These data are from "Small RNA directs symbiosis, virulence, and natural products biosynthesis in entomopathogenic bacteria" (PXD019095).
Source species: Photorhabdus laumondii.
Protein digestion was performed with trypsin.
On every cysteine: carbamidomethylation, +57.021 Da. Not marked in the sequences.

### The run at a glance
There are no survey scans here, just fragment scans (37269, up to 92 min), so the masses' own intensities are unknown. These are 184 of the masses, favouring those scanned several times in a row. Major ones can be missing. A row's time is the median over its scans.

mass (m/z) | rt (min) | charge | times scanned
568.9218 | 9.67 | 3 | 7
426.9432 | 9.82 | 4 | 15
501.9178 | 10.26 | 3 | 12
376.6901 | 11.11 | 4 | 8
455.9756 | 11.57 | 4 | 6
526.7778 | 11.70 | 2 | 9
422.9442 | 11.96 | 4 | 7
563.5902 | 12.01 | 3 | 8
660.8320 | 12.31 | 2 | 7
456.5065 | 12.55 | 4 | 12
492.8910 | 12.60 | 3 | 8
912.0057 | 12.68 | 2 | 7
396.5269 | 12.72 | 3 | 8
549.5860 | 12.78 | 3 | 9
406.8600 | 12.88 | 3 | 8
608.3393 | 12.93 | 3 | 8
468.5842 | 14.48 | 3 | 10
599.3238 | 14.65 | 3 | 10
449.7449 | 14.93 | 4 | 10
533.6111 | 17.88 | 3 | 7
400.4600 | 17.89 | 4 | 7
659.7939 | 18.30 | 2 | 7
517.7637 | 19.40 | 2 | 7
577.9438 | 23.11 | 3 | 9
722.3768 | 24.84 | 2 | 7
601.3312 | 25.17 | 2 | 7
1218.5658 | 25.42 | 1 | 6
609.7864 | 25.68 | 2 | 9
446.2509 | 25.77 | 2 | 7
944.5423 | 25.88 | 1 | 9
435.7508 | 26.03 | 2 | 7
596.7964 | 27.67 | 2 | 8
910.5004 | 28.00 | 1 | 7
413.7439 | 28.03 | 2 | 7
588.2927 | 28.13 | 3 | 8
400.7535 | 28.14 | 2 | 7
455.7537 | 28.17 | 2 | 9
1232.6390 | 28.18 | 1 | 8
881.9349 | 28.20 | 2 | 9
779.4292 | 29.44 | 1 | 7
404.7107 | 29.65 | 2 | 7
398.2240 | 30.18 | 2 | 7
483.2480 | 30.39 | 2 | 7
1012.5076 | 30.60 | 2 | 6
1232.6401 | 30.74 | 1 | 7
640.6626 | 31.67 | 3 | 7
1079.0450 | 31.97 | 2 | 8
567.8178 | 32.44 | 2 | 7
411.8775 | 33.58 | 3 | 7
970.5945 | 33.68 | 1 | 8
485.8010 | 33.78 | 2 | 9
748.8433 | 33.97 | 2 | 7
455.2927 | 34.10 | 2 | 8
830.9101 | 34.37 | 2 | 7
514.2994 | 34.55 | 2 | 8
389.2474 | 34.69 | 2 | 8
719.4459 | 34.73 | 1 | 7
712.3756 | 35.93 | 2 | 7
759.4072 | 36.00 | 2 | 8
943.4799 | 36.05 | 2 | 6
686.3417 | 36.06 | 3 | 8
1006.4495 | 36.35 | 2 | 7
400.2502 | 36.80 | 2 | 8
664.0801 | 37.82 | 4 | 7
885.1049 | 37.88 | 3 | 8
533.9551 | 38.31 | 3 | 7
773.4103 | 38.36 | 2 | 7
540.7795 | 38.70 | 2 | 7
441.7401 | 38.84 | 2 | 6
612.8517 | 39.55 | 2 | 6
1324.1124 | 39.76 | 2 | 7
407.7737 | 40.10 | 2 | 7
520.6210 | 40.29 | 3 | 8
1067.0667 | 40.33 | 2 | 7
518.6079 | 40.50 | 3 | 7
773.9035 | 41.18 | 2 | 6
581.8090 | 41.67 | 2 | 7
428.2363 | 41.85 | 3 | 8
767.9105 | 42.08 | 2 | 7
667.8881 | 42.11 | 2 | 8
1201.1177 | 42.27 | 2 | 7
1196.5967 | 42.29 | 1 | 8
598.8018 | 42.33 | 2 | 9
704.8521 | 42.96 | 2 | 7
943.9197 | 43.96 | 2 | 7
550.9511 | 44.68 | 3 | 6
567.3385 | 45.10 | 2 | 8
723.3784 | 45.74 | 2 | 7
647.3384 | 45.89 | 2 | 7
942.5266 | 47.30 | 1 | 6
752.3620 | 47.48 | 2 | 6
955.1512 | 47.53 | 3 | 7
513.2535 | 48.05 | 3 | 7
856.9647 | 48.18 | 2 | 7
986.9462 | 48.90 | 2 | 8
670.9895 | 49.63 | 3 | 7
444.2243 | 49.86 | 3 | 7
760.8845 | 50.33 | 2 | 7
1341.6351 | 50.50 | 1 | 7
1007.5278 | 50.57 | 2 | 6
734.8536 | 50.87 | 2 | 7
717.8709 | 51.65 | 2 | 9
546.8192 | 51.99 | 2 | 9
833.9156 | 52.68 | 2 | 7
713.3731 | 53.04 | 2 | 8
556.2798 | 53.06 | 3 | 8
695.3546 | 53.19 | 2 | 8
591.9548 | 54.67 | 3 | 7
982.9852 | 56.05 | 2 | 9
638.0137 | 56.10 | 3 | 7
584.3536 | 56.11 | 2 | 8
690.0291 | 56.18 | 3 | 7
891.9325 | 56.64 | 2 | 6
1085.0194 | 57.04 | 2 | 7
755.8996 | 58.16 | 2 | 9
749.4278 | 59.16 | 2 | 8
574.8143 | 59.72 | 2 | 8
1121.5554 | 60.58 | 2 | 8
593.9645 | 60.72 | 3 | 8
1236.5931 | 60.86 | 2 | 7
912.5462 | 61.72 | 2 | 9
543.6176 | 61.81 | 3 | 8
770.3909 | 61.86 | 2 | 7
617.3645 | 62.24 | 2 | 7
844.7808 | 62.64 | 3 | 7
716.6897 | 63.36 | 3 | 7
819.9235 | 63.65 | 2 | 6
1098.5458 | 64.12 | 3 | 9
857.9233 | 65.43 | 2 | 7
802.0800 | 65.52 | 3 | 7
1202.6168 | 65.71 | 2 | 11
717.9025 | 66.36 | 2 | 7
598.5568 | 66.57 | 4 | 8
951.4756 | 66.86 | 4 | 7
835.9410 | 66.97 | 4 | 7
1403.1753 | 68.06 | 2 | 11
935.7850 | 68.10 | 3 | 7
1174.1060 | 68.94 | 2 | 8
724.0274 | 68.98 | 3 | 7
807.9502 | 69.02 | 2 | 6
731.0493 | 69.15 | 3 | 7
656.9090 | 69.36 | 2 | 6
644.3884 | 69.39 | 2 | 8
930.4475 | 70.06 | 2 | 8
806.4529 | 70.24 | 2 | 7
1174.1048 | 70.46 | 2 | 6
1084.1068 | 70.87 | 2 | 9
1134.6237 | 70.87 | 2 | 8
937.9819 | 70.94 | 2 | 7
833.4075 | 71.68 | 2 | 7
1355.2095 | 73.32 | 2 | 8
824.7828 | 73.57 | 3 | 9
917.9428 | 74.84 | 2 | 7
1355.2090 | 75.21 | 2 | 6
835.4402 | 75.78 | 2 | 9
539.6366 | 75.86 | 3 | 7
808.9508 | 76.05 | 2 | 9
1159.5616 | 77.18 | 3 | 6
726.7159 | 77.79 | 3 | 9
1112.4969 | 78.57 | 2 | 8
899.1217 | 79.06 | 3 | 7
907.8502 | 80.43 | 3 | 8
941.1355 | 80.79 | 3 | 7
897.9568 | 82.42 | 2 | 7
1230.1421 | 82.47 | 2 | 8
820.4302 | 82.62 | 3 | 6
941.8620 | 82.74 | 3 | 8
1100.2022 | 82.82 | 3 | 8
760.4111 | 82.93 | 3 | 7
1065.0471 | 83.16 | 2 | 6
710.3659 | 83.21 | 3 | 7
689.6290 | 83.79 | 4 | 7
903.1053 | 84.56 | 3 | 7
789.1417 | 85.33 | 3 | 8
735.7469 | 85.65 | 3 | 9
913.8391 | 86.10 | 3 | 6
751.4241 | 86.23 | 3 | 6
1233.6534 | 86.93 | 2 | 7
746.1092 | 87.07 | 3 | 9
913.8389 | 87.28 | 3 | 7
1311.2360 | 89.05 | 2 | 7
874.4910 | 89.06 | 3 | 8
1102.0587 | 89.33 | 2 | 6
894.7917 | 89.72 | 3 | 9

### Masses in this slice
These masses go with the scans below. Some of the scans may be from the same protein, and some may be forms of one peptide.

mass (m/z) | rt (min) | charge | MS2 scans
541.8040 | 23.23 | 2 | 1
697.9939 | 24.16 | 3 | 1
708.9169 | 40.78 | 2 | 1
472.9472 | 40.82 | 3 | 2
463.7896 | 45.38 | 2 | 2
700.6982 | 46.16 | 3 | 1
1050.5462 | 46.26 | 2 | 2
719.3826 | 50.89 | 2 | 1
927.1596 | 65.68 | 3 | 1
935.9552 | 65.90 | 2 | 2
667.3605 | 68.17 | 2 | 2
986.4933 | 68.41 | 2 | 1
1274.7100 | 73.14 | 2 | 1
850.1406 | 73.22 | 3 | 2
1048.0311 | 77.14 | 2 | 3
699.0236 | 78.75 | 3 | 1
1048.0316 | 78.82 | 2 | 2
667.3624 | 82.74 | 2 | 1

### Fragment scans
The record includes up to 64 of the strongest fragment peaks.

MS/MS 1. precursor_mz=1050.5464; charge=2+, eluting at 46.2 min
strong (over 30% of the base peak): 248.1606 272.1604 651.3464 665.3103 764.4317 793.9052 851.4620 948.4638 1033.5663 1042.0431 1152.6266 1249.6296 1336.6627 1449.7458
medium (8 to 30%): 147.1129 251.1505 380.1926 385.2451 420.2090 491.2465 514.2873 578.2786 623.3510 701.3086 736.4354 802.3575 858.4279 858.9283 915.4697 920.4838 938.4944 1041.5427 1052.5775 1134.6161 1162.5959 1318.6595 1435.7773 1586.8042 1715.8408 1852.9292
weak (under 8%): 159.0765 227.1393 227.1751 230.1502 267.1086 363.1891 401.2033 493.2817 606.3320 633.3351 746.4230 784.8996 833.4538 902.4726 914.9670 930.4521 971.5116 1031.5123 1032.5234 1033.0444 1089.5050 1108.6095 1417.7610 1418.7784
Peptide call: SALLEHLSSITPSVSSAGDTK (confident)
From: Polyketide synthase (GPY51_15770, A0A6L9JRD0)
Peaks accounted for: 147.1129 is y1; 159.0765 is b2; 227.1751 is internal LL; 230.1502 is y2-H2O; 248.1606 is y2; 251.1505 is internal HL; 267.1086 is internal EH; 272.1604 is b3; 363.1891 is y3; 380.1926 is internal LEH; 385.2451 is b4; 420.2090 is y4; 491.2465 is y5; 493.2817 is internal LLEH; 514.2873 is b5; 578.2786 is y6; 623.3510 is a6; 633.3351 is b6-H2O; 651.3464 is b6; 665.3103 is y7; 736.4354 is a7; 746.4230 is b7-H2O; 764.4317 is b7; 784.8996 is y16-H2O++; 793.9052 is y16++; 833.4538 is b8-H2O; 851.4620 is b8; 858.4279 is y17++; 858.9283 is y17++ 13C; 914.9670 is y18++; 915.4697 is y18++ 13C; 920.4838 is b9-H2O; 930.4521 is y10-H2O; 938.4944 is b9; 948.4638 is y10; 971.5116 is y19++; 1033.5663 is b10-H2O; 1041.5427 is precursor-H2O++; 1042.0431 is precursor-H2O++ 13C; 1134.6161 is b11-H2O; 1152.6266 is b11; 1162.5959 is y12; 1417.7610 is b14-H2O; 1418.7784 is b14-H2O 13C; 1435.7773 is b14; 1449.7458 is y15; 1586.8042 is y16; 1715.8408 is y17; 1852.9292 is b19

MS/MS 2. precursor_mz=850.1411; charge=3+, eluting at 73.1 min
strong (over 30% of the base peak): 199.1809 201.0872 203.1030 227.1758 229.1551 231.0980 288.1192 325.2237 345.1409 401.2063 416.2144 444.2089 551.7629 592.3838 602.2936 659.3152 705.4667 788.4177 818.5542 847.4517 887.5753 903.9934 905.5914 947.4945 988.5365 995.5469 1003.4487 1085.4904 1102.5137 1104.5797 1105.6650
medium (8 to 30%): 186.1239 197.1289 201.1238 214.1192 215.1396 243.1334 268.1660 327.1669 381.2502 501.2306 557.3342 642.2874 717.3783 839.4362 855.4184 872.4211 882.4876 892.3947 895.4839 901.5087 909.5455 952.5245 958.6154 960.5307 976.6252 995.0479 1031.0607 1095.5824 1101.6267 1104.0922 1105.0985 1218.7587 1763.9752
Peptide call: TENVGPYQNVPVKPVAILSAEIIP (probable)
From: Peptidyl-prolyl cis-trans isomerase (ppiA, A0A6L9JJK9)
Peaks accounted for: 203.1030 is a2; 229.1551 is y2; 231.0980 is b2; 268.1660 is internal PVA; 288.1192 is internal SAE; 325.2237 is internal PVK; 345.1409 is b3; 381.2502 is internal PVAI; 401.2063 is internal LSAE; 416.2144 is a4; 444.2089 is b4; 501.2306 is b5; 592.3838 is internal PVKPVA; 602.2936 is internal PYQNV; 847.4517 is b16++; 895.4839 is b17-NH3++; 903.9934 is b17++; 960.5307 is b18++; 995.0479 is b19-H2O++; 995.5469 is b19-H2O++ 13C; 1003.4487 is b9; 1031.0607 is b20-NH3++; 1085.4904 is b10-NH3; 1095.5824 is b21-NH3++; 1102.5137 is b10; 1104.0922 is b21++; 1104.5797 is b21++ 13C; 1105.0985 is b21++ 13C2

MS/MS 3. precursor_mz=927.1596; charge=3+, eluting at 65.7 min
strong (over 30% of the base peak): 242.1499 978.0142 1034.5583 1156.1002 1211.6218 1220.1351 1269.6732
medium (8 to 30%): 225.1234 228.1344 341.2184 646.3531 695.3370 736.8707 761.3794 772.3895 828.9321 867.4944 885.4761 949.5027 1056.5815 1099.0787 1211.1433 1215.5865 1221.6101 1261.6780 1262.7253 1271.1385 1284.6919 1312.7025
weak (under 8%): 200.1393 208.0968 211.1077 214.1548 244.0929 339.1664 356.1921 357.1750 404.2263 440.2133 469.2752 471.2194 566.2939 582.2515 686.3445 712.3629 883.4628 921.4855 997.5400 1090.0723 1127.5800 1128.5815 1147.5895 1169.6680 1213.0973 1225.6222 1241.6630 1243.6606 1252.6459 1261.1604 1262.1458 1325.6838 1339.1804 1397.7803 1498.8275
Peptide call: LQVQNELGQILATRPELDDIEASAR (confident)
From: Magnesium transport protein CorA (corA, Q7MYP0)
Peaks accounted for: 200.1393 is internal QV-CO; 214.1548 is a2; 225.1234 is b2-NH3; 228.1344 is internal QV; 242.1499 is b2; 244.0929 is internal NE; 339.1664 is internal NEL-H2O; 341.2184 is b3; 356.1921 is internal QVQ; 357.1750 is internal NEL; 404.2263 is y4; 469.2752 is b4; 471.2194 is internal VQNE; 566.2939 is b5-NH3; 646.3531 is y6; 686.3445 is y12++; 695.3370 is b6-NH3; 712.3629 is b6; 736.8707 is y13++; 761.3794 is y7; 772.3895 is y14++; 828.9321 is y15++; 885.4761 is y16++; 921.4855 is precursor-NH3+++; 949.5027 is y17++; 978.0142 is y18++; 1034.5583 is y19++; 1090.0723 is y20-H2O++; 1099.0787 is y20++; 1147.5895 is y21-NH3++; 1156.1002 is y21++; 1211.6218 is y22-NH3++; 1215.5865 is y11; 1220.1351 is y22++; 1261.1604 is y23-NH3++; 1261.6780 is y23-NH3++ 13C; 1269.6732 is y23++

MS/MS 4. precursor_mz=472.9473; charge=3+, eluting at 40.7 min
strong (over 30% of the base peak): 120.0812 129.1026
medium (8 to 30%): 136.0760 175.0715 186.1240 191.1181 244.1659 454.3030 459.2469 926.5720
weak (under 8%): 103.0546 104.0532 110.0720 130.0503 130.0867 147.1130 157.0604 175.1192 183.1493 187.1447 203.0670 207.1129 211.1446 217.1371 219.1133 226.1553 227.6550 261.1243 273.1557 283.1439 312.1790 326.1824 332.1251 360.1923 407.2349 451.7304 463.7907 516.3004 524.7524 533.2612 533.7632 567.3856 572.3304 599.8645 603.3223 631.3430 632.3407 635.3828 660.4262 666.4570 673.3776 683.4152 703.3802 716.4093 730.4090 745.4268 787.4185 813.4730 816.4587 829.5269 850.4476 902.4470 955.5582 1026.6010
Peptide call: FASGKPYVIPLPK (confident)
From: Polyketide synthase (GPY51_15770, A0A6L9JRD0)
Peaks accounted for: 120.0812 is immonium F; 129.1026 is y1-H2O; 130.0867 is y1-NH3; 136.0760 is immonium Y; 147.1130 is y1; 183.1493 is internal IP-CO; 186.1240 is internal GK; 191.1181 is a2; 211.1446 is internal IP; 219.1133 is b2; 226.1553 is y2-H2O; 227.6550 is y4++; 244.1659 is y2; 261.1243 is internal PY; 273.1557 is internal SGK; 360.1923 is internal PYV; 454.3030 is y4; 463.7907 is y8++; 567.3856 is y5; 599.8645 is y11++; 635.3828 is y12++; 666.4570 is y6; 683.4152 is internal PYVIPL; 829.5269 is y7; 850.4476 is b8; 926.5720 is y8

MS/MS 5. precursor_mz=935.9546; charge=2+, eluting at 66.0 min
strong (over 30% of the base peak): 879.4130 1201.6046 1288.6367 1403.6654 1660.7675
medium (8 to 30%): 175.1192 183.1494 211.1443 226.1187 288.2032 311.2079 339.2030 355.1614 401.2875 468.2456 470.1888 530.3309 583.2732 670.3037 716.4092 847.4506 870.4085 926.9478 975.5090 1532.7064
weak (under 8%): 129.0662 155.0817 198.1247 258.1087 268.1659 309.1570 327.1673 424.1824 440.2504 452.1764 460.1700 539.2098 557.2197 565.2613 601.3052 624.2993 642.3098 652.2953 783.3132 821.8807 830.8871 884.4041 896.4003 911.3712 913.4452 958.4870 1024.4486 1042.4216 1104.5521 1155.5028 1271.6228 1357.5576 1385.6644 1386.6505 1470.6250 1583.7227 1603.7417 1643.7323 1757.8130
Peptide call: LPGAEDSPEQMWEILR (confident)
From: Polyketide synthase (GPY51_15770, A0A6L9JRD0)
Peaks accounted for: 129.0662 is internal GA; 155.0817 is internal PG; 175.1192 is y1; 183.1494 is a2; 211.1443 is b2; 226.1187 is internal PGA; 258.1087 is internal EQ; 268.1659 is b3; 288.2032 is y2; 311.2079 is a4; 339.2030 is b4; 355.1614 is internal PEQ; 401.2875 is y3; 440.2504 is a5; 468.2456 is b5; 470.1888 is internal PGAED; 530.3309 is y4; 557.2197 is internal PGAEDS; 565.2613 is b6-H2O; 583.2732 is b6; 601.3052 is y9++; 642.3098 is a7; 652.2953 is b7-H2O; 670.3037 is b7; 716.4092 is y5; 821.8807 is y14-H2O++; 830.8871 is y14++; 847.4506 is y6; 870.4085 is y15-H2O++; 879.4130 is y15++; 896.4003 is b9; 926.9478 is precursor-H2O++; 958.4870 is y7-NH3; 975.5090 is y7; 1104.5521 is y8; 1155.5028 is b11; 1201.6046 is y9; 1288.6367 is y10; 1385.6644 is y11-H2O; 1386.6505 is y11-H2O 13C; 1403.6654 is y11; 1470.6250 is b13; 1532.7064 is y12; 1603.7417 is y13; 1643.7323 is y14-NH3; 1660.7675 is y14; 1757.8130 is y15

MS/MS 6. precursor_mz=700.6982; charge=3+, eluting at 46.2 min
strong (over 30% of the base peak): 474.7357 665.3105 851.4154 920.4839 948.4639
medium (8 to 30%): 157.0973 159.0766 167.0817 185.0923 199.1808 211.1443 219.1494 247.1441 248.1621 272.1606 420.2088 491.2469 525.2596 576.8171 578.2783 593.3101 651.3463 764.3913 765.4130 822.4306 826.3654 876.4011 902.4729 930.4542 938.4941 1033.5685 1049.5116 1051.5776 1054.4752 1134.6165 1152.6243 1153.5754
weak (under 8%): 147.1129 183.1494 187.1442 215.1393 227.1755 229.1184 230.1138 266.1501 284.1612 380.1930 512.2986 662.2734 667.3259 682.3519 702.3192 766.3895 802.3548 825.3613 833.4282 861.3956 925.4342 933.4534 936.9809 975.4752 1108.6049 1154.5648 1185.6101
The same neutral mass as scan 1, in a different charge state and at about the same time. Recurring here: that scan's b11, y1, y2, y4, y5, y6, y7 and y10.
Peptide call: SALLEHLSSITPSVSSAGDTK (confident)
From: Polyketide synthase (GPY51_15770, A0A6L9JRD0)
Peaks accounted for: 147.1129 is y1; 157.0973 is internal PS-CO; 159.0766 is b2; 167.0817 is internal PS-H2O; 185.0923 is internal PS; 187.1442 is internal IT-CO; 199.1808 is internal LL-CO; 215.1393 is internal IT; 227.1755 is internal LL; 248.1621 is y2; 266.1501 is internal PSV-H2O; 272.1606 is b3; 284.1612 is internal PSV; 380.1930 is internal LEH; 420.2088 is y4; 474.7357 is y10++; 491.2469 is y5; 525.2596 is y11++; 576.8171 is b11++; 578.2783 is y6; 651.3463 is b6; 665.3105 is y7; 851.4154 is y9; 920.4839 is b9-H2O; 930.4542 is y10-H2O; 938.4941 is b9; 948.4639 is y10; 1033.5685 is b10-H2O; 1049.5116 is y11; 1051.5776 is b10; 1134.6165 is b11-H2O; 1152.6243 is b11

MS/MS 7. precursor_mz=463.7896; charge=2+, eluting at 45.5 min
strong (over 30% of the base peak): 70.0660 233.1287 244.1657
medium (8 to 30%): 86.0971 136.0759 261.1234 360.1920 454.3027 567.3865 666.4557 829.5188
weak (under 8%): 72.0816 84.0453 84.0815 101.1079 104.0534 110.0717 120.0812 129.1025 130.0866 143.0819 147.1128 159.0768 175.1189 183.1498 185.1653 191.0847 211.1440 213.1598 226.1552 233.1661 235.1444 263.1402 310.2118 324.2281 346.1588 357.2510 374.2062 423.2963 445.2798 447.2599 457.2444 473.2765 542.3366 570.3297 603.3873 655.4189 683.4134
Compared with scan 4, this peptide measures about 490.26 Da lighter. Shared peaks include scan 4's y1, y2, y4, y5, y6 and y7. Shifted by that mass: that scan's b8 to 360.1920 (b3 here).
Peptide call: PYVIPLPK (confident)
From: Polyketide synthase (GPY51_15770, A0A6L9JRD0)
Peaks accounted for: 70.0660 is immonium P; 72.0816 is immonium V; 84.0815 is immonium K-NH3; 86.0971 is immonium L/I; 101.1079 is immonium K; 129.1025 is y1-H2O; 130.0866 is y1-NH3; 136.0759 is immonium Y; 147.1128 is y1; 183.1498 is internal IP-CO; 185.1653 is internal VI-CO; 211.1440 is internal IP; 213.1598 is internal VI; 226.1552 is y2-H2O; 233.1287 is a2; 235.1444 is internal YV-CO; 244.1657 is y2; 261.1234 is b2; 263.1402 is internal YV; 310.2118 is internal VIP; 324.2281 is internal IPL; 357.2510 is y3; 360.1920 is b3; 423.2963 is internal VIPL; 445.2798 is a4; 454.3027 is y4; 473.2765 is b4; 542.3366 is a5; 567.3865 is y5; 570.3297 is b5; 655.4189 is a6; 666.4557 is y6; 683.4134 is b6; 829.5188 is y7

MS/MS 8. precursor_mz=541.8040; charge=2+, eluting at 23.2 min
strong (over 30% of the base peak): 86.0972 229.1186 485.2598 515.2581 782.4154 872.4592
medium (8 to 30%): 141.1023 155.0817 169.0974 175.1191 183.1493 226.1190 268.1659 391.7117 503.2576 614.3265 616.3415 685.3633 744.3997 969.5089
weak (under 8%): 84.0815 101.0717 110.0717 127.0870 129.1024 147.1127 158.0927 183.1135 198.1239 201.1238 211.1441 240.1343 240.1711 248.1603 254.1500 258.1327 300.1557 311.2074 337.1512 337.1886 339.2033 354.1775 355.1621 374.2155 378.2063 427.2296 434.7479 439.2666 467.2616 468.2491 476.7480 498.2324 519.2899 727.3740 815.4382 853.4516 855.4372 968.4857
Peptide call: LPGAQLEQAR (confident)
From: Magnesium transport protein CorA (corA, Q7MYP0)
Peaks accounted for: 86.0972 is immonium L/I; 101.0717 is immonium Q; 127.0870 is internal PG-CO; 155.0817 is internal PG; 158.0927 is y1-NH3; 175.1191 is y1; 183.1493 is a2; 211.1441 is b2; 226.1190 is internal PGA; 240.1711 is a3; 268.1659 is b3; 311.2074 is a4; 339.2033 is b4; 354.1775 is internal PGAQ; 374.2155 is y3; 439.2666 is a5; 467.2616 is b5; 476.7480 is y9-NH3++; 485.2598 is y9++; 503.2576 is y4; 616.3415 is y5; 727.3740 is y6-NH3; 744.3997 is y6; 815.4382 is y7; 855.4372 is y8-NH3; 872.4592 is y8; 969.5089 is y9
Probably mixed in: LDAPAVPNER [z=2] - 229.1186 is b2; 300.1557 is b3; 468.2491 is b5; 515.2581 is y4; 614.3265 is y5; 685.3633 is y6; 782.4154 is y7; 853.4516 is y8; 968.4857 is y9

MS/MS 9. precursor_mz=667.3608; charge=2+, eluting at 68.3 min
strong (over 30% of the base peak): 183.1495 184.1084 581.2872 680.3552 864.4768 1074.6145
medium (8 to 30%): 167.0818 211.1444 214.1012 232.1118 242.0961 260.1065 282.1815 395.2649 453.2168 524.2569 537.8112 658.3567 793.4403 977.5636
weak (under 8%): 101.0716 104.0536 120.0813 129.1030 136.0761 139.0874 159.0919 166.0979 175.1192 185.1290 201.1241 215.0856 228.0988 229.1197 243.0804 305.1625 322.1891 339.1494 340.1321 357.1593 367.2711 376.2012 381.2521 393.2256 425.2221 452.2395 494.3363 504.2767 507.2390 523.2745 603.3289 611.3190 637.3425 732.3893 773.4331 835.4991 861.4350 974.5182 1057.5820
Peptide call: QMPIAIVGMAFR (confident)
From: Polyketide synthase (GPY51_15770, A0A6L9JRD0)
Peaks accounted for: 101.0716 is a1; 104.0536 is immonium M; 120.0813 is immonium F; 175.1192 is y1; 183.1495 is internal PI-CO; 185.1290 is internal IA; 211.1444 is internal PI; 232.1118 is a2; 242.0961 is b2-H2O; 243.0804 is b2-NH3; 260.1065 is b2; 282.1815 is internal PIA; 305.1625 is y2-NH3; 322.1891 is y2; 339.1494 is b3-H2O; 340.1321 is b3-NH3; 357.1593 is b3; 376.2012 is y3-NH3; 393.2256 is y3; 395.2649 is internal PIAI; 453.2168 is b4-NH3; 494.3363 is internal PIAIV; 507.2390 is y4-NH3; 523.2745 is b5-H2O; 537.8112 is y10++; 581.2872 is y5; 603.3289 is y11++; 637.3425 is b6-NH3; 658.3567 is precursor-H2O++; 680.3552 is y6; 793.4403 is y7; 864.4768 is y8; 977.5636 is y9; 1057.5820 is y10-NH3; 1074.6145 is y10

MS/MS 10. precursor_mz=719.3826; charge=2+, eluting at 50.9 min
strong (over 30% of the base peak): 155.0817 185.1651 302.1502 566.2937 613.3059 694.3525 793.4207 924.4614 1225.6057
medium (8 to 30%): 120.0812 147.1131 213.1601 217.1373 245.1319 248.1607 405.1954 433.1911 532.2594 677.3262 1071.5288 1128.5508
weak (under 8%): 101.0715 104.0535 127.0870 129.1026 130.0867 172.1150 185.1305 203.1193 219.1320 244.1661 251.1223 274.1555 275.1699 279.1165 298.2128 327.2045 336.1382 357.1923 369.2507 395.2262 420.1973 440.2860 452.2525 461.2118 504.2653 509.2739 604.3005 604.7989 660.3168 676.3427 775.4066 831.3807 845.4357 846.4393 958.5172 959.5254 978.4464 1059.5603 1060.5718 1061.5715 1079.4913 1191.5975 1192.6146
Peptide call: VIPGFMVQGGGFTK (confident)
From: Peptidyl-prolyl cis-trans isomerase (ppiA, A0A6L9JJK9)
Peaks accounted for: 101.0715 is immonium Q; 104.0535 is immonium M; 120.0812 is immonium F; 127.0870 is internal PG-CO; 129.1026 is y1-H2O; 130.0867 is y1-NH3; 147.1131 is y1; 155.0817 is internal PG; 185.1651 is a2; 213.1601 is b2; 248.1607 is y2; 251.1223 is internal FM-CO; 279.1165 is internal FM; 302.1502 is internal PGF; 336.1382 is internal GFM; 395.2262 is y3; 433.1911 is internal PGFM; 452.2525 is y4; 509.2739 is y5; 532.2594 is internal PGFMV; 566.2937 is y6; 604.3005 is y12-H2O++; 604.7989 is y12-NH3++; 613.3059 is y12++; 660.3168 is internal PGFMVQ; 676.3427 is y7-H2O; 677.3262 is y7-NH3; 694.3525 is y7; 775.4066 is y8-H2O; 793.4207 is y8; 924.4614 is y9; 1071.5288 is y10; 1128.5508 is y11; 1225.6057 is y12

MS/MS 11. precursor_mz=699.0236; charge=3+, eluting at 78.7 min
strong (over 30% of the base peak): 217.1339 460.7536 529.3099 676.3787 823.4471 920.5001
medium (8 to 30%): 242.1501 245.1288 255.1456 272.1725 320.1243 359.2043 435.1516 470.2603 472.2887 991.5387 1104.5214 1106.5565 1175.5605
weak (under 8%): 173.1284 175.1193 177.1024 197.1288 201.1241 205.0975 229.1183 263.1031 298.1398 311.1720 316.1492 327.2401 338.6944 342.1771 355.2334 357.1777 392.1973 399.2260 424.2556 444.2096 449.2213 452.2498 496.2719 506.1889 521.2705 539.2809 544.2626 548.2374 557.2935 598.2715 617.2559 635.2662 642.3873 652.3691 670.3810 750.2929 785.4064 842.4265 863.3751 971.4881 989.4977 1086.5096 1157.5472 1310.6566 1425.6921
Peptide call: AGLLDSIDGFDAPFFGISPR (confident)
From: Polyketide synthase (GPY51_15770, A0A6L9JRD0)
Peaks accounted for: 173.1284 is internal SI-CO; 175.1193 is y1; 177.1024 is internal GF-CO; 201.1241 is internal SI; 205.0975 is internal GF; 217.1339 is internal PF-CO; 229.1183 is internal LD; 242.1501 is b3; 245.1288 is internal PF; 255.1456 is y2-NH3; 263.1031 is internal FD; 272.1725 is y2; 298.1398 is internal LDS-H2O; 316.1492 is internal LDS; 320.1243 is internal DGF; 327.2401 is a4; 338.6944 is y6++; 342.1771 is y3-NH3; 355.2334 is b4; 359.2043 is y3; 392.1973 is internal PFF; 399.2260 is internal GLLD; 435.1516 is internal DGFD; 449.2213 is internal PFFG; 452.2498 is b5-H2O; 460.7536 is y8++; 470.2603 is b5; 472.2887 is y4; 496.2719 is y9++; 529.3099 is y5; 539.2809 is b6-H2O; 557.2935 is b6; 642.3873 is a7; 652.3691 is b7-H2O; 670.3810 is b7; 676.3787 is y6; 785.4064 is b8; 823.4471 is y7; 842.4265 is b9; 920.5001 is y8; 971.4881 is b10-H2O; 989.4977 is b10; 991.5387 is y9; 1086.5096 is b11-H2O; 1104.5214 is b11; 1106.5565 is y10; 1157.5472 is b12-H2O; 1175.5605 is b12; 1310.6566 is y12; 1425.6921 is y13

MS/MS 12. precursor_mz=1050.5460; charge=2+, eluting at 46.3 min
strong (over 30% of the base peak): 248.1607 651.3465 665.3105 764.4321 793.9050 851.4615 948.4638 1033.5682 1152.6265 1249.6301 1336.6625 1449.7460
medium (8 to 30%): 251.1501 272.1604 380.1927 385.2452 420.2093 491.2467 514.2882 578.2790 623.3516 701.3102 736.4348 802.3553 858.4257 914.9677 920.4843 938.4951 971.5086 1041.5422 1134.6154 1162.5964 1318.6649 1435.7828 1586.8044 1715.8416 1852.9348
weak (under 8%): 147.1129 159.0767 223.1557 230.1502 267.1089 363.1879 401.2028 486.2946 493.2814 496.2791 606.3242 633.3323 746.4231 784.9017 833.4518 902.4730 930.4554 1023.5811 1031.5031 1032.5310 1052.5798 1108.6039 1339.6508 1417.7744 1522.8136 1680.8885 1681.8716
The same precursor as scan 1 and at about the same time. Recurring here: that scan's y12, y15, y16, y16++, y17, y17++, y18++ and y19++.
Peptide call: SALLEHLSSITPSVSSAGDTK (confident)
From: Polyketide synthase (GPY51_15770, A0A6L9JRD0)
Peaks accounted for: 147.1129 is y1; 159.0767 is b2; 223.1557 is internal HL-CO; 230.1502 is y2-H2O; 248.1607 is y2; 251.1501 is internal HL; 267.1089 is internal EH; 272.1604 is b3; 363.1879 is y3; 380.1927 is internal LEH; 385.2452 is b4; 420.2093 is y4; 486.2946 is a5; 491.2467 is y5; 493.2814 is internal LLEH; 496.2791 is b5-H2O; 514.2882 is b5; 578.2790 is y6; 623.3516 is a6; 633.3323 is b6-H2O; 651.3465 is b6; 665.3105 is y7; 736.4348 is a7; 746.4231 is b7-H2O; 764.4321 is b7; 784.9017 is y16-H2O++; 793.9050 is y16++; 833.4518 is b8-H2O; 851.4615 is b8; 858.4257 is y17++; 914.9677 is y18++; 920.4843 is b9-H2O; 930.4554 is y10-H2O; 938.4951 is b9; 948.4638 is y10; 971.5086 is y19++; 1031.5031 is y11-H2O; 1033.5682 is b10-H2O; 1041.5422 is precursor-H2O++; 1134.6154 is b11-H2O; 1152.6265 is b11; 1162.5964 is y12; 1417.7744 is b14-H2O; 1435.7828 is b14; 1449.7460 is y15; 1522.8136 is b15; 1586.8044 is y16; 1680.8885 is b17; 1681.8716 is b17 13C; 1715.8416 is y17; 1852.9348 is b19

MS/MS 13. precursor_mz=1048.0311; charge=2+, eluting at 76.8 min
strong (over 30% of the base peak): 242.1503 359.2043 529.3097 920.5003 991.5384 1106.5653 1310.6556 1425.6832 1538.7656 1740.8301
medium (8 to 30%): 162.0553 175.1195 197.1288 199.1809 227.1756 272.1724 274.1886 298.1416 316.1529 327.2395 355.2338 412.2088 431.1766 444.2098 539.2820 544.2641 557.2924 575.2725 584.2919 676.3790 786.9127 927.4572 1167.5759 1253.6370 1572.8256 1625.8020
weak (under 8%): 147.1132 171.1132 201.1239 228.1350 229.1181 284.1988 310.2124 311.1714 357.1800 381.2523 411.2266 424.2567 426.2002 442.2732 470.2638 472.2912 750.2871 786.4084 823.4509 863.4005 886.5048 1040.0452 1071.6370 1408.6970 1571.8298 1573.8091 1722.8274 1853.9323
The same neutral mass as scan 11, in a different charge state, but 2 min earlier. Recurring here: scan 11's y5, y6, y7, y8, y9, y10, y12 and y13.
Peptide call: AGLLDSIDGFDAPFFGISPR (confident)
From: Polyketide synthase (GPY51_15770, A0A6L9JRD0)
Peaks accounted for: 171.1132 is internal GL; 175.1195 is y1; 199.1809 is internal LL-CO; 201.1239 is internal SI; 227.1756 is internal LL; 229.1181 is internal LD; 242.1503 is b3; 272.1724 is y2; 284.1988 is internal GLL; 298.1416 is internal LDS-H2O; 316.1529 is internal LDS; 327.2395 is a4; 355.2338 is b4; 359.2043 is y3; 431.1766 is internal DSID; 442.2732 is a5; 470.2638 is b5; 472.2912 is y4; 529.3097 is y5; 539.2820 is b6-H2O; 557.2924 is b6; 676.3790 is y6; 823.4509 is y7; 920.5003 is y8; 927.4572 is y17++; 991.5384 is y9; 1106.5653 is y10; 1253.6370 is y11; 1310.6556 is y12; 1425.6832 is y13; 1538.7656 is y14; 1625.8020 is y15; 1722.8274 is y16-H2O; 1740.8301 is y16

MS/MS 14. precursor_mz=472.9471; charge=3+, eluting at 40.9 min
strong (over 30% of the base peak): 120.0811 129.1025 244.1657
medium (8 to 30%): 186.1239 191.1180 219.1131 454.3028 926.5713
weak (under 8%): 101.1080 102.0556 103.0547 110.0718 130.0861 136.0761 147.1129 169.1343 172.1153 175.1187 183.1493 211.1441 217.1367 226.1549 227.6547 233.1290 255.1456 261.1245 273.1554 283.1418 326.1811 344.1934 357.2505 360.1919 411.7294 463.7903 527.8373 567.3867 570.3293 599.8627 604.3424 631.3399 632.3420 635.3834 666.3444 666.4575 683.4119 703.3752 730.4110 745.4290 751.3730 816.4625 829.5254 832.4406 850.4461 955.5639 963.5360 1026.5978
The same precursor as scan 4 and at about the same time. Recurring here: scan 4's y4++, y5, y6, y7, y8, y8++, y11++ and y12++.
Peptide call: FASGKPYVIPLPK (confident)
From: Polyketide synthase (GPY51_15770, A0A6L9JRD0)
Peaks accounted for: 101.1080 is immonium K; 120.0811 is immonium F; 129.1025 is y1-H2O; 130.0861 is y1-NH3; 136.0761 is immonium Y; 147.1129 is y1; 183.1493 is internal IP-CO; 186.1239 is internal GK; 191.1180 is a2; 211.1441 is internal IP; 219.1131 is b2; 226.1549 is y2-H2O; 227.6547 is y4++; 233.1290 is internal PY-CO; 244.1657 is y2; 255.1456 is internal SGK-H2O; 261.1245 is internal PY; 273.1554 is internal SGK; 344.1934 is internal ASGK; 357.2505 is y3; 360.1919 is internal PYV; 454.3028 is y4; 463.7903 is y8++; 527.8373 is y9++; 567.3867 is y5; 570.3293 is internal PYVIP; 599.8627 is y11++; 635.3834 is y12++; 666.4575 is y6; 683.4119 is internal PYVIPL; 751.3730 is b7; 829.5254 is y7; 832.4406 is b8-H2O; 850.4461 is b8; 926.5713 is y8; 963.5360 is b9

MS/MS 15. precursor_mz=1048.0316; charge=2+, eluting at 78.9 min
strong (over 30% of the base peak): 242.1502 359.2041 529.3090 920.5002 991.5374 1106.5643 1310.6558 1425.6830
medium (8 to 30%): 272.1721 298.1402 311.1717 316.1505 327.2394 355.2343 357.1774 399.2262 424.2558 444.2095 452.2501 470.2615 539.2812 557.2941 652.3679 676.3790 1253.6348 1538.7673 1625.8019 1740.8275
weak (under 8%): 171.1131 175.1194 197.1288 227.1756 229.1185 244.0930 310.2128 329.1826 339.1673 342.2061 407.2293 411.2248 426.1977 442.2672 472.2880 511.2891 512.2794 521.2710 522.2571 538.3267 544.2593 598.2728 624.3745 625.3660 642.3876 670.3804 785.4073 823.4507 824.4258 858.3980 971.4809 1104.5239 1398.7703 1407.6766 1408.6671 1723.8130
Same neutral mass as scan 11, in a different charge state and at about the same time. Recurring here: that scan's y5, y6, y7, y8, y9, y10, y12 and y13.
Peptide call: AGLLDSIDGFDAPFFGISPR (confident)
From: Polyketide synthase (GPY51_15770, A0A6L9JRD0)
Peaks accounted for: 171.1131 is internal GL; 175.1194 is y1; 227.1756 is internal LL; 229.1185 is internal LD; 242.1502 is b3; 272.1721 is y2; 298.1402 is internal LDS-H2O; 316.1505 is internal LDS; 327.2394 is a4; 342.2061 is internal LLD; 355.2343 is b4; 359.2041 is y3; 399.2262 is internal GLLD; 442.2672 is a5; 452.2501 is b5-H2O; 470.2615 is b5; 472.2880 is y4; 512.2794 is y5-NH3; 529.3090 is y5; 539.2812 is b6-H2O; 557.2941 is b6; 642.3876 is a7; 652.3679 is b7-H2O; 670.3804 is b7; 676.3790 is y6; 785.4073 is b8; 823.4507 is y7; 920.5002 is y8; 971.4809 is b10-H2O; 991.5374 is y9; 1104.5239 is b11; 1106.5643 is y10; 1253.6348 is y11; 1310.6558 is y12; 1407.6766 is y13-H2O; 1408.6671 is y13-NH3; 1425.6830 is y13; 1538.7673 is y14; 1625.8019 is y15; 1723.8130 is y16-NH3; 1740.8275 is y16

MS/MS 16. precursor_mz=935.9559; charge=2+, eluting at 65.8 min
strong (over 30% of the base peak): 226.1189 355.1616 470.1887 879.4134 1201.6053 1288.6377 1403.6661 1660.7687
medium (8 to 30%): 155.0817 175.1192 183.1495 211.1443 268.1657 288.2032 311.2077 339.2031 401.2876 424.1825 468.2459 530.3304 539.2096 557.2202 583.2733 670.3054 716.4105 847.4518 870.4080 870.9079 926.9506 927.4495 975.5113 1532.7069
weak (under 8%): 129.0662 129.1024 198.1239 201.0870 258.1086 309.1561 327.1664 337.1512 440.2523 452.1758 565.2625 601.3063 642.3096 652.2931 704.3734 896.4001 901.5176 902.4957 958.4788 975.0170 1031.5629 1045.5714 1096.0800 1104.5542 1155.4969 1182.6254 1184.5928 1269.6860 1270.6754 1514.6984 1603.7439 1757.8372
Same precursor as scan 5 and at about the same time. Shared peaks include that scan's y9, y9++, y10, y11, y12, y13, y14 and y15++.
Peptide call: LPGAEDSPEQMWEILR (confident)
From: Polyketide synthase (GPY51_15770, A0A6L9JRD0)
Peaks accounted for: 129.0662 is internal GA; 155.0817 is internal PG; 175.1192 is y1; 183.1495 is a2; 201.0870 is internal AE; 211.1443 is b2; 226.1189 is internal PGA; 258.1086 is internal EQ; 268.1657 is b3; 288.2032 is y2; 311.2077 is a4; 337.1512 is internal PEQ-H2O; 339.2031 is b4; 355.1616 is internal PEQ; 401.2876 is y3; 440.2523 is a5; 468.2459 is b5; 470.1887 is internal PGAED; 530.3304 is y4; 557.2202 is internal PGAEDS; 565.2625 is b6-H2O; 583.2733 is b6; 601.3063 is y9++; 642.3096 is a7; 652.2931 is b7-H2O; 670.3054 is b7; 716.4105 is y5; 847.4518 is y6; 870.4080 is y15-H2O++; 870.9079 is y15-NH3++; 879.4134 is y15++; 896.4001 is b9; 926.9506 is precursor-H2O++; 927.4495 is precursor-NH3++; 958.4788 is y7-NH3; 975.5113 is y7; 1104.5542 is y8; 1155.4969 is b11; 1201.6053 is y9; 1288.6377 is y10; 1403.6661 is y11; 1514.6984 is y12-H2O; 1532.7069 is y12; 1603.7439 is y13; 1660.7687 is y14

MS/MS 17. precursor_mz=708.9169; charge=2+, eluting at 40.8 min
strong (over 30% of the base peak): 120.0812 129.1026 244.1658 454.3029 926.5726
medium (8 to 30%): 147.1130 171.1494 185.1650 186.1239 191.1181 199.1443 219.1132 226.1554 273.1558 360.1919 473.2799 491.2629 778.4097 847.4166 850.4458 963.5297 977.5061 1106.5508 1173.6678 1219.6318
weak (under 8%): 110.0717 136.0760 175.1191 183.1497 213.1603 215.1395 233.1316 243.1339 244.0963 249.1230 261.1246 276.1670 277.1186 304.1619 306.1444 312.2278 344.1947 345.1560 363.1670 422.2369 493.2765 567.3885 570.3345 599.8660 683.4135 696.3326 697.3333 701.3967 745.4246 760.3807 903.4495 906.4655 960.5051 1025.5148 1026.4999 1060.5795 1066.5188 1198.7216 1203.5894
Same neutral mass as scan 14, in a different charge state and at about the same time. Shared peaks include that scan's b8, b9, y1, y2, y4, y5, y8 and y11++.
Peptide call: FASGKPYVIPLPK (confident)
From: Polyketide synthase (GPY51_15770, A0A6L9JRD0)
Peaks accounted for: 120.0812 is immonium F; 129.1026 is y1-H2O; 136.0760 is immonium Y; 147.1130 is y1; 185.1650 is internal VI-CO; 186.1239 is internal GK; 191.1181 is a2; 213.1603 is internal VI; 219.1132 is b2; 226.1554 is y2-H2O; 233.1316 is internal PY-CO; 244.1658 is y2; 261.1246 is internal PY; 273.1558 is internal SGK; 306.1444 is b3; 344.1947 is internal ASGK; 345.1560 is b4-H2O; 360.1919 is internal PYV; 363.1670 is b4; 454.3029 is y4; 473.2799 is internal PYVI; 491.2629 is b5; 567.3885 is y5; 570.3345 is internal PYVIP; 599.8660 is y11++; 683.4135 is internal PYVIPL; 850.4458 is b8; 926.5726 is y8; 963.5297 is b9; 1060.5795 is b10; 1173.6678 is b11; 1198.7216 is y11
Probably mixed in: VVLEAQGEVAGFAK [z=2] - 199.1443 is b2; 312.2278 is b3; 422.2369 is y4; 493.2765 is y5; 778.4097 is y8; 906.4655 is y9; 977.5061 is y10; 1106.5508 is y11; 1219.6318 is y12

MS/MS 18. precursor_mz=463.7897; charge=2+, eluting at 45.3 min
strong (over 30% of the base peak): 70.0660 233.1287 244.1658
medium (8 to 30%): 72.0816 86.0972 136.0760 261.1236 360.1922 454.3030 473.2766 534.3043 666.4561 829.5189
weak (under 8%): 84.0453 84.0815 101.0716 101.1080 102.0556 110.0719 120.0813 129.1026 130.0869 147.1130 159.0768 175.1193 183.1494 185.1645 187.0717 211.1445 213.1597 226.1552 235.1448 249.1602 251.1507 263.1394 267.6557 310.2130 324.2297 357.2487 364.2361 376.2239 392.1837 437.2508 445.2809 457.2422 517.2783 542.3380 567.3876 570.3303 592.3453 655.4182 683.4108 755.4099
Same precursor as scan 7 and at about the same time. Recurring here: that scan's b6, y1, y2, y3, y4, y5, y6 and y7.
Peptide call: PYVIPLPK (confident)
From: Polyketide synthase (GPY51_15770, A0A6L9JRD0)
Peaks accounted for: 70.0660 is immonium P; 72.0816 is immonium V; 84.0815 is immonium K-NH3; 86.0972 is immonium L/I; 101.1080 is immonium K; 129.1026 is y1-H2O; 130.0869 is y1-NH3; 136.0760 is immonium Y; 147.1130 is y1; 183.1494 is internal IP-CO; 185.1645 is internal VI-CO; 211.1445 is internal IP; 213.1597 is internal VI; 226.1552 is y2-H2O; 233.1287 is a2; 235.1448 is internal YV-CO; 244.1658 is y2; 261.1236 is b2; 263.1394 is internal YV; 310.2130 is internal VIP; 324.2297 is internal IPL; 357.2487 is y3; 360.1922 is b3; 376.2239 is internal YVI; 445.2809 is a4; 454.3030 is y4; 473.2766 is b4; 542.3380 is a5; 567.3876 is y5; 570.3303 is b5; 655.4182 is a6; 666.4561 is y6; 683.4108 is b6; 829.5189 is y7

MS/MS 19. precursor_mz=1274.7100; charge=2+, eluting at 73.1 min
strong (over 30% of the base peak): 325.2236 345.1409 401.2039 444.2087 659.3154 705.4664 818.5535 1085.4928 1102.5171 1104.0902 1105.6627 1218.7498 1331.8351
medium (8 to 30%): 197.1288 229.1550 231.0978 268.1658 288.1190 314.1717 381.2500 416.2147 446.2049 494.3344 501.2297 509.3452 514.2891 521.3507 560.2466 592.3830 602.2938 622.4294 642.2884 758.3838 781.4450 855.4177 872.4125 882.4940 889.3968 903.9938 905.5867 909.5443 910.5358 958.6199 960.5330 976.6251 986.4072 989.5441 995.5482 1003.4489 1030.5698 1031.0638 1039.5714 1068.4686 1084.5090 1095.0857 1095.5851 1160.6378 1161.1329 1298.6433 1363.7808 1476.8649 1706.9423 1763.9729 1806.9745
The same neutral mass as scan 2, in a different charge state and at about the same time. Shared peaks include scan 2's b4, b5, b9, b10, b17++, b18++, b21++ and y2.
Peptide call: TENVGPYQNVPVKPVAILSAEIIP (confident)
From: Peptidyl-prolyl cis-trans isomerase (ppiA, A0A6L9JJK9)
Peaks accounted for: 197.1288 is internal VP; 229.1550 is y2; 231.0978 is b2; 268.1658 is internal PVA; 288.1190 is internal SAE; 314.1717 is internal AEI; 325.2236 is internal PVK; 345.1409 is b3; 381.2500 is internal PVAI; 401.2039 is internal LSAE; 416.2147 is a4; 444.2087 is b4; 446.2049 is internal GPYQ; 494.3344 is internal PVAIL; 501.2297 is b5; 521.3507 is internal PVKPV; 592.3830 is internal PVKPVA; 602.2938 is internal PYQNV; 903.9938 is b17++; 960.5330 is b18++; 1003.4489 is b9; 1030.5698 is b20-H2O++; 1031.0638 is b20-NH3++; 1039.5714 is b20++; 1084.5090 is b10-H2O; 1085.4928 is b10-NH3; 1095.0857 is b21-H2O++; 1095.5851 is b21-NH3++; 1102.5171 is b10; 1104.0902 is b21++; 1160.6378 is b22++; 1161.1329 is b22++ 13C; 1298.6433 is b12; 1331.8351 is y13-H2O; 1806.9745 is b17

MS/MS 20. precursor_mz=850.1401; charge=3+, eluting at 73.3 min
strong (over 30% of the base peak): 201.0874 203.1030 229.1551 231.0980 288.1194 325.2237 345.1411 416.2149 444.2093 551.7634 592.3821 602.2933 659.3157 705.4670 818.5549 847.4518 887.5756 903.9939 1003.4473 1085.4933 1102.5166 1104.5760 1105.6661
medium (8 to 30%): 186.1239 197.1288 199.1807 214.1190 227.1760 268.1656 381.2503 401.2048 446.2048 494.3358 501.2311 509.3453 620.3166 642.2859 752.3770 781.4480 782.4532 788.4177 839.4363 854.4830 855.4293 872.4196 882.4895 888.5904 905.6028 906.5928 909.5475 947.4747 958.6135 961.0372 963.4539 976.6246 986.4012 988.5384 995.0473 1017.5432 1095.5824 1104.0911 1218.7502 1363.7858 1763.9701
The same precursor as scan 2 and at about the same time. The peaks in common include scan 2's b4, b5, b9, b10, b16++, b17++, b21++ and y2.
Peptide call: TENVGPYQNVPVKPVAILSAEIIP (probable)
From: Peptidyl-prolyl cis-trans isomerase (ppiA, A0A6L9JJK9)
Peaks accounted for: 203.1030 is a2; 229.1551 is y2; 231.0980 is b2; 268.1656 is internal PVA; 288.1194 is internal SAE; 325.2237 is internal PVK; 345.1411 is b3; 381.2503 is internal PVAI; 401.2048 is internal LSAE; 416.2149 is a4; 444.2093 is b4; 446.2048 is internal GPYQ; 494.3358 is internal PVAIL; 501.2311 is b5; 592.3821 is internal PVKPVA; 602.2933 is internal PYQNV; 847.4518 is b16++; 903.9939 is b17++; 995.0473 is b19-H2O++; 1003.4473 is b9; 1085.4933 is b10-NH3; 1095.5824 is b21-NH3++; 1102.5166 is b10; 1104.0911 is b21++; 1104.5760 is b21++ 13C

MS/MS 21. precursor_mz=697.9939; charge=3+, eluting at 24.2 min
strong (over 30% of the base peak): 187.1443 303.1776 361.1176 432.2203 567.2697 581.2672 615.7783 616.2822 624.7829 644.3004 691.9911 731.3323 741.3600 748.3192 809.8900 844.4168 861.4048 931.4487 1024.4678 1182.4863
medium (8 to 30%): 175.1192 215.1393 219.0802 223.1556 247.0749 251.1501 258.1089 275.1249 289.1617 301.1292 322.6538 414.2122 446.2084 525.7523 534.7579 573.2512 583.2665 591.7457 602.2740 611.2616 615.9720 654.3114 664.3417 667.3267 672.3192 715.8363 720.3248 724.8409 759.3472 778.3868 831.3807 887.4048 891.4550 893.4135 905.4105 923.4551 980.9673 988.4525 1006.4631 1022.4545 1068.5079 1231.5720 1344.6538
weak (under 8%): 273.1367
Peptide call: MDNLHHIYHSLSPDEQR (confident)
From: Polyketide synthase (GPY51_15770, A0A6L9JRD0)
Peaks accounted for: 175.1192 is y1; 219.0802 is a2; 223.1556 is internal LH-CO; 247.0749 is b2; 251.1501 is internal LH; 258.1089 is internal EQ; 273.1367 is internal YH-CO; 275.1249 is internal HH; 301.1292 is internal YH; 303.1776 is y2; 322.6538 is y5++; 361.1176 is b3; 414.2122 is y3-H2O; 432.2203 is y3; 525.7523 is y9-H2O++; 534.7579 is y9++; 581.2672 is b9++; 583.2665 is a5; 611.2616 is b5; 615.7783 is b10-H2O++; 615.9720 is y15+++; 616.2822 is b10-H2O++ 13C; 624.7829 is b10++; 644.3004 is y5; 654.3114 is y16+++; 672.3192 is b11-H2O++; 691.9911 is precursor-H2O+++; 715.8363 is b12-H2O++; 720.3248 is a6; 724.8409 is b12++; 731.3323 is y6; 741.3600 is y12++; 748.3192 is b6; 809.8900 is y13++; 844.4168 is y7; 861.4048 is b7; 923.4551 is y15++; 931.4487 is y8; 980.9673 is y16++; 1006.4631 is b8-H2O; 1024.4678 is b8; 1068.5079 is y9; 1231.5720 is y10; 1344.6538 is y11

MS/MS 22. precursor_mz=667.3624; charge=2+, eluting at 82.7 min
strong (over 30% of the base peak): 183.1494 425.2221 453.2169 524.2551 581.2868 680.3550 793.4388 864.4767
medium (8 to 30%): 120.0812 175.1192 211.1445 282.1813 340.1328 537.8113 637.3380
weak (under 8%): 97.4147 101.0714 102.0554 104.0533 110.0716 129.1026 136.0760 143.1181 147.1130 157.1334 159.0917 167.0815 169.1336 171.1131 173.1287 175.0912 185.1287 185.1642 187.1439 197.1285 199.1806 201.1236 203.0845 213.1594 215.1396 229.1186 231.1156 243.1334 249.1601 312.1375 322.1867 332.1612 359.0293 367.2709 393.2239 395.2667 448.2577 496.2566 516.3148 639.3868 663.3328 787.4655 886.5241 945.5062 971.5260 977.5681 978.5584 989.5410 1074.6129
Same precursor as scan 9, but 14 min later. Shared peaks include scan 9's y3, y5, y6, y7, y8, y9, y10 and y10++.
Peptide call: QMPIAIVGMAFR (confident)
From: Polyketide synthase (GPY51_15770, A0A6L9JRD0)
Peaks accounted for: 101.0714 is a1; 104.0533 is immonium M; 120.0812 is immonium F; 157.1334 is internal IA-CO; 175.0912 is internal MA-CO; 175.1192 is y1; 183.1494 is internal PI-CO; 185.1287 is internal IA; 185.1642 is internal IV-CO; 203.0845 is internal MA; 211.1445 is internal PI; 213.1594 is internal IV; 282.1813 is internal PIA; 322.1867 is y2; 340.1328 is b3-NH3; 393.2239 is y3; 395.2667 is internal PIAI; 453.2169 is b4-NH3; 537.8113 is y10++; 581.2868 is y5; 637.3380 is b6-NH3; 663.3328 is y6-NH3; 680.3550 is y6; 793.4388 is y7; 864.4767 is y8; 977.5681 is y9; 978.5584 is y9 13C; 1074.6129 is y10

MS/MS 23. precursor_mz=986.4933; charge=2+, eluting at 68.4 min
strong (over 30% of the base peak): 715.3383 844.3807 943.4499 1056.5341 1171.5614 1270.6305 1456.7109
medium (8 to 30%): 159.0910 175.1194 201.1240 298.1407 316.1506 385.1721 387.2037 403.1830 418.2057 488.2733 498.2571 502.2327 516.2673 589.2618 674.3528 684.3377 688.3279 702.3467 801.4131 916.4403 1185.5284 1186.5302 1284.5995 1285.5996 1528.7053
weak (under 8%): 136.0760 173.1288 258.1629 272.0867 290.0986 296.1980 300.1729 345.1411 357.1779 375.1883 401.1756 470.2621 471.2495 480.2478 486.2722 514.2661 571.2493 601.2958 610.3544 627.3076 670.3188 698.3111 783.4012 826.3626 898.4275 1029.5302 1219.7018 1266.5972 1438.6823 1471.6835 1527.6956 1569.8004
Peptide call: LSDSLWVDLVEPAEQDR (probable)
From: Magnesium transport protein CorA (corA, Q7MYP0)
Peaks accounted for: 159.0910 is immonium W; 173.1288 is a2; 175.1194 is y1; 201.1240 is b2; 272.0867 is internal SDS-H2O; 290.0986 is internal SDS; 298.1407 is b3-H2O; 300.1729 is internal LW; 316.1506 is b3; 375.1883 is a4; 385.1721 is b4-H2O; 387.2037 is internal SLW; 401.1756 is y3-NH3; 403.1830 is b4; 418.2057 is y3; 486.2722 is internal SLWV; 488.2733 is a5; 498.2571 is b5-H2O; 502.2327 is internal DSLW; 514.2661 is internal LWVD; 516.2673 is b5; 627.3076 is y11-NH3++; 674.3528 is a6; 684.3377 is b6-H2O; 698.3111 is y6-NH3; 702.3467 is b6; 715.3383 is y6; 783.4012 is b7-H2O; 801.4131 is b7; 826.3626 is y7-H2O; 844.3807 is y7; 898.4275 is b8-H2O; 916.4403 is b8; 943.4499 is y8; 1029.5302 is b9; 1056.5341 is y9; 1171.5614 is y10; 1270.6305 is y11; 1456.7109 is y12; 1569.8004 is y13

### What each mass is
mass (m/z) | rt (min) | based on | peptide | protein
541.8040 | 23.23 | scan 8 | LPGAQLEQAR | corA
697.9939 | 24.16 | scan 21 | MDNLHHIYHSLSPDEQR | Polyketide synthase (A0A6L9JRD0)
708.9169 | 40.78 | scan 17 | FASGKPYVIPLPK | Polyketide synthase (A0A6L9JRD0)
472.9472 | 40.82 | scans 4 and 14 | FASGKPYVIPLPK | Polyketide synthase (A0A6L9JRD0)
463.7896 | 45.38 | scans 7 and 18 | PYVIPLPK | Polyketide synthase (A0A6L9JRD0)
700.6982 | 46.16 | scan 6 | SALLEHLSSITPSVSSAGDTK | Polyketide synthase (A0A6L9JRD0)
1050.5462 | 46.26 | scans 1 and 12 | SALLEHLSSITPSVSSAGDTK | Polyketide synthase (A0A6L9JRD0)
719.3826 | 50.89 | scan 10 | VIPGFMVQGGGFTK | ppiA
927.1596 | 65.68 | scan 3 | LQVQNELGQILATRPELDDIEASAR | corA
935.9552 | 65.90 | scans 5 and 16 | LPGAEDSPEQMWEILR | Polyketide synthase (A0A6L9JRD0)
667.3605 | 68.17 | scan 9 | QMPIAIVGMAFR | Polyketide synthase (A0A6L9JRD0)
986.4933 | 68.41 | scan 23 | LSDSLWVDLVEPAEQDR | corA
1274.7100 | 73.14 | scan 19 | TENVGPYQNVPVKPVAILSAEIIP | ppiA
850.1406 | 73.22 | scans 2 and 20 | TENVGPYQNVPVKPVAILSAEIIP | ppiA
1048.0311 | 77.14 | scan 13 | AGLLDSIDGFDAPFFGISPR | Polyketide synthase (A0A6L9JRD0)
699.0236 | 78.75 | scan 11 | AGLLDSIDGFDAPFFGISPR | Polyketide synthase (A0A6L9JRD0)
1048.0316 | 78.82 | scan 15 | AGLLDSIDGFDAPFFGISPR | Polyketide synthase (A0A6L9JRD0)
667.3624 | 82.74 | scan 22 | QMPIAIVGMAFR | Polyketide synthase (A0A6L9JRD0)

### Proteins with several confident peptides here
- Scans 1, 4, 5, 6, 7, 9, 11, 12, 13, 14, 15, 16, 17, 18, 21 and 22: 7 peptides of Polyketide synthase (GPY51_15770, A0A6L9JRD0). These scans cover residues 1-17, 21-69, 83-95 and 100-119 of its 616 residues.
- Scans 2, 10, 19 and 20: 2 peptides of Peptidyl-prolyl cis-trans isomerase (ppiA, A0A6L9JJK9). These scans cover residues 72-85 and 166-189 of its 189 residues.
- Scans 3, 8 and 23: 3 peptides of Magnesium transport protein CorA (corA, Q7MYP0). These scans cover residues 23-64 and 208-217 of its 316 residues.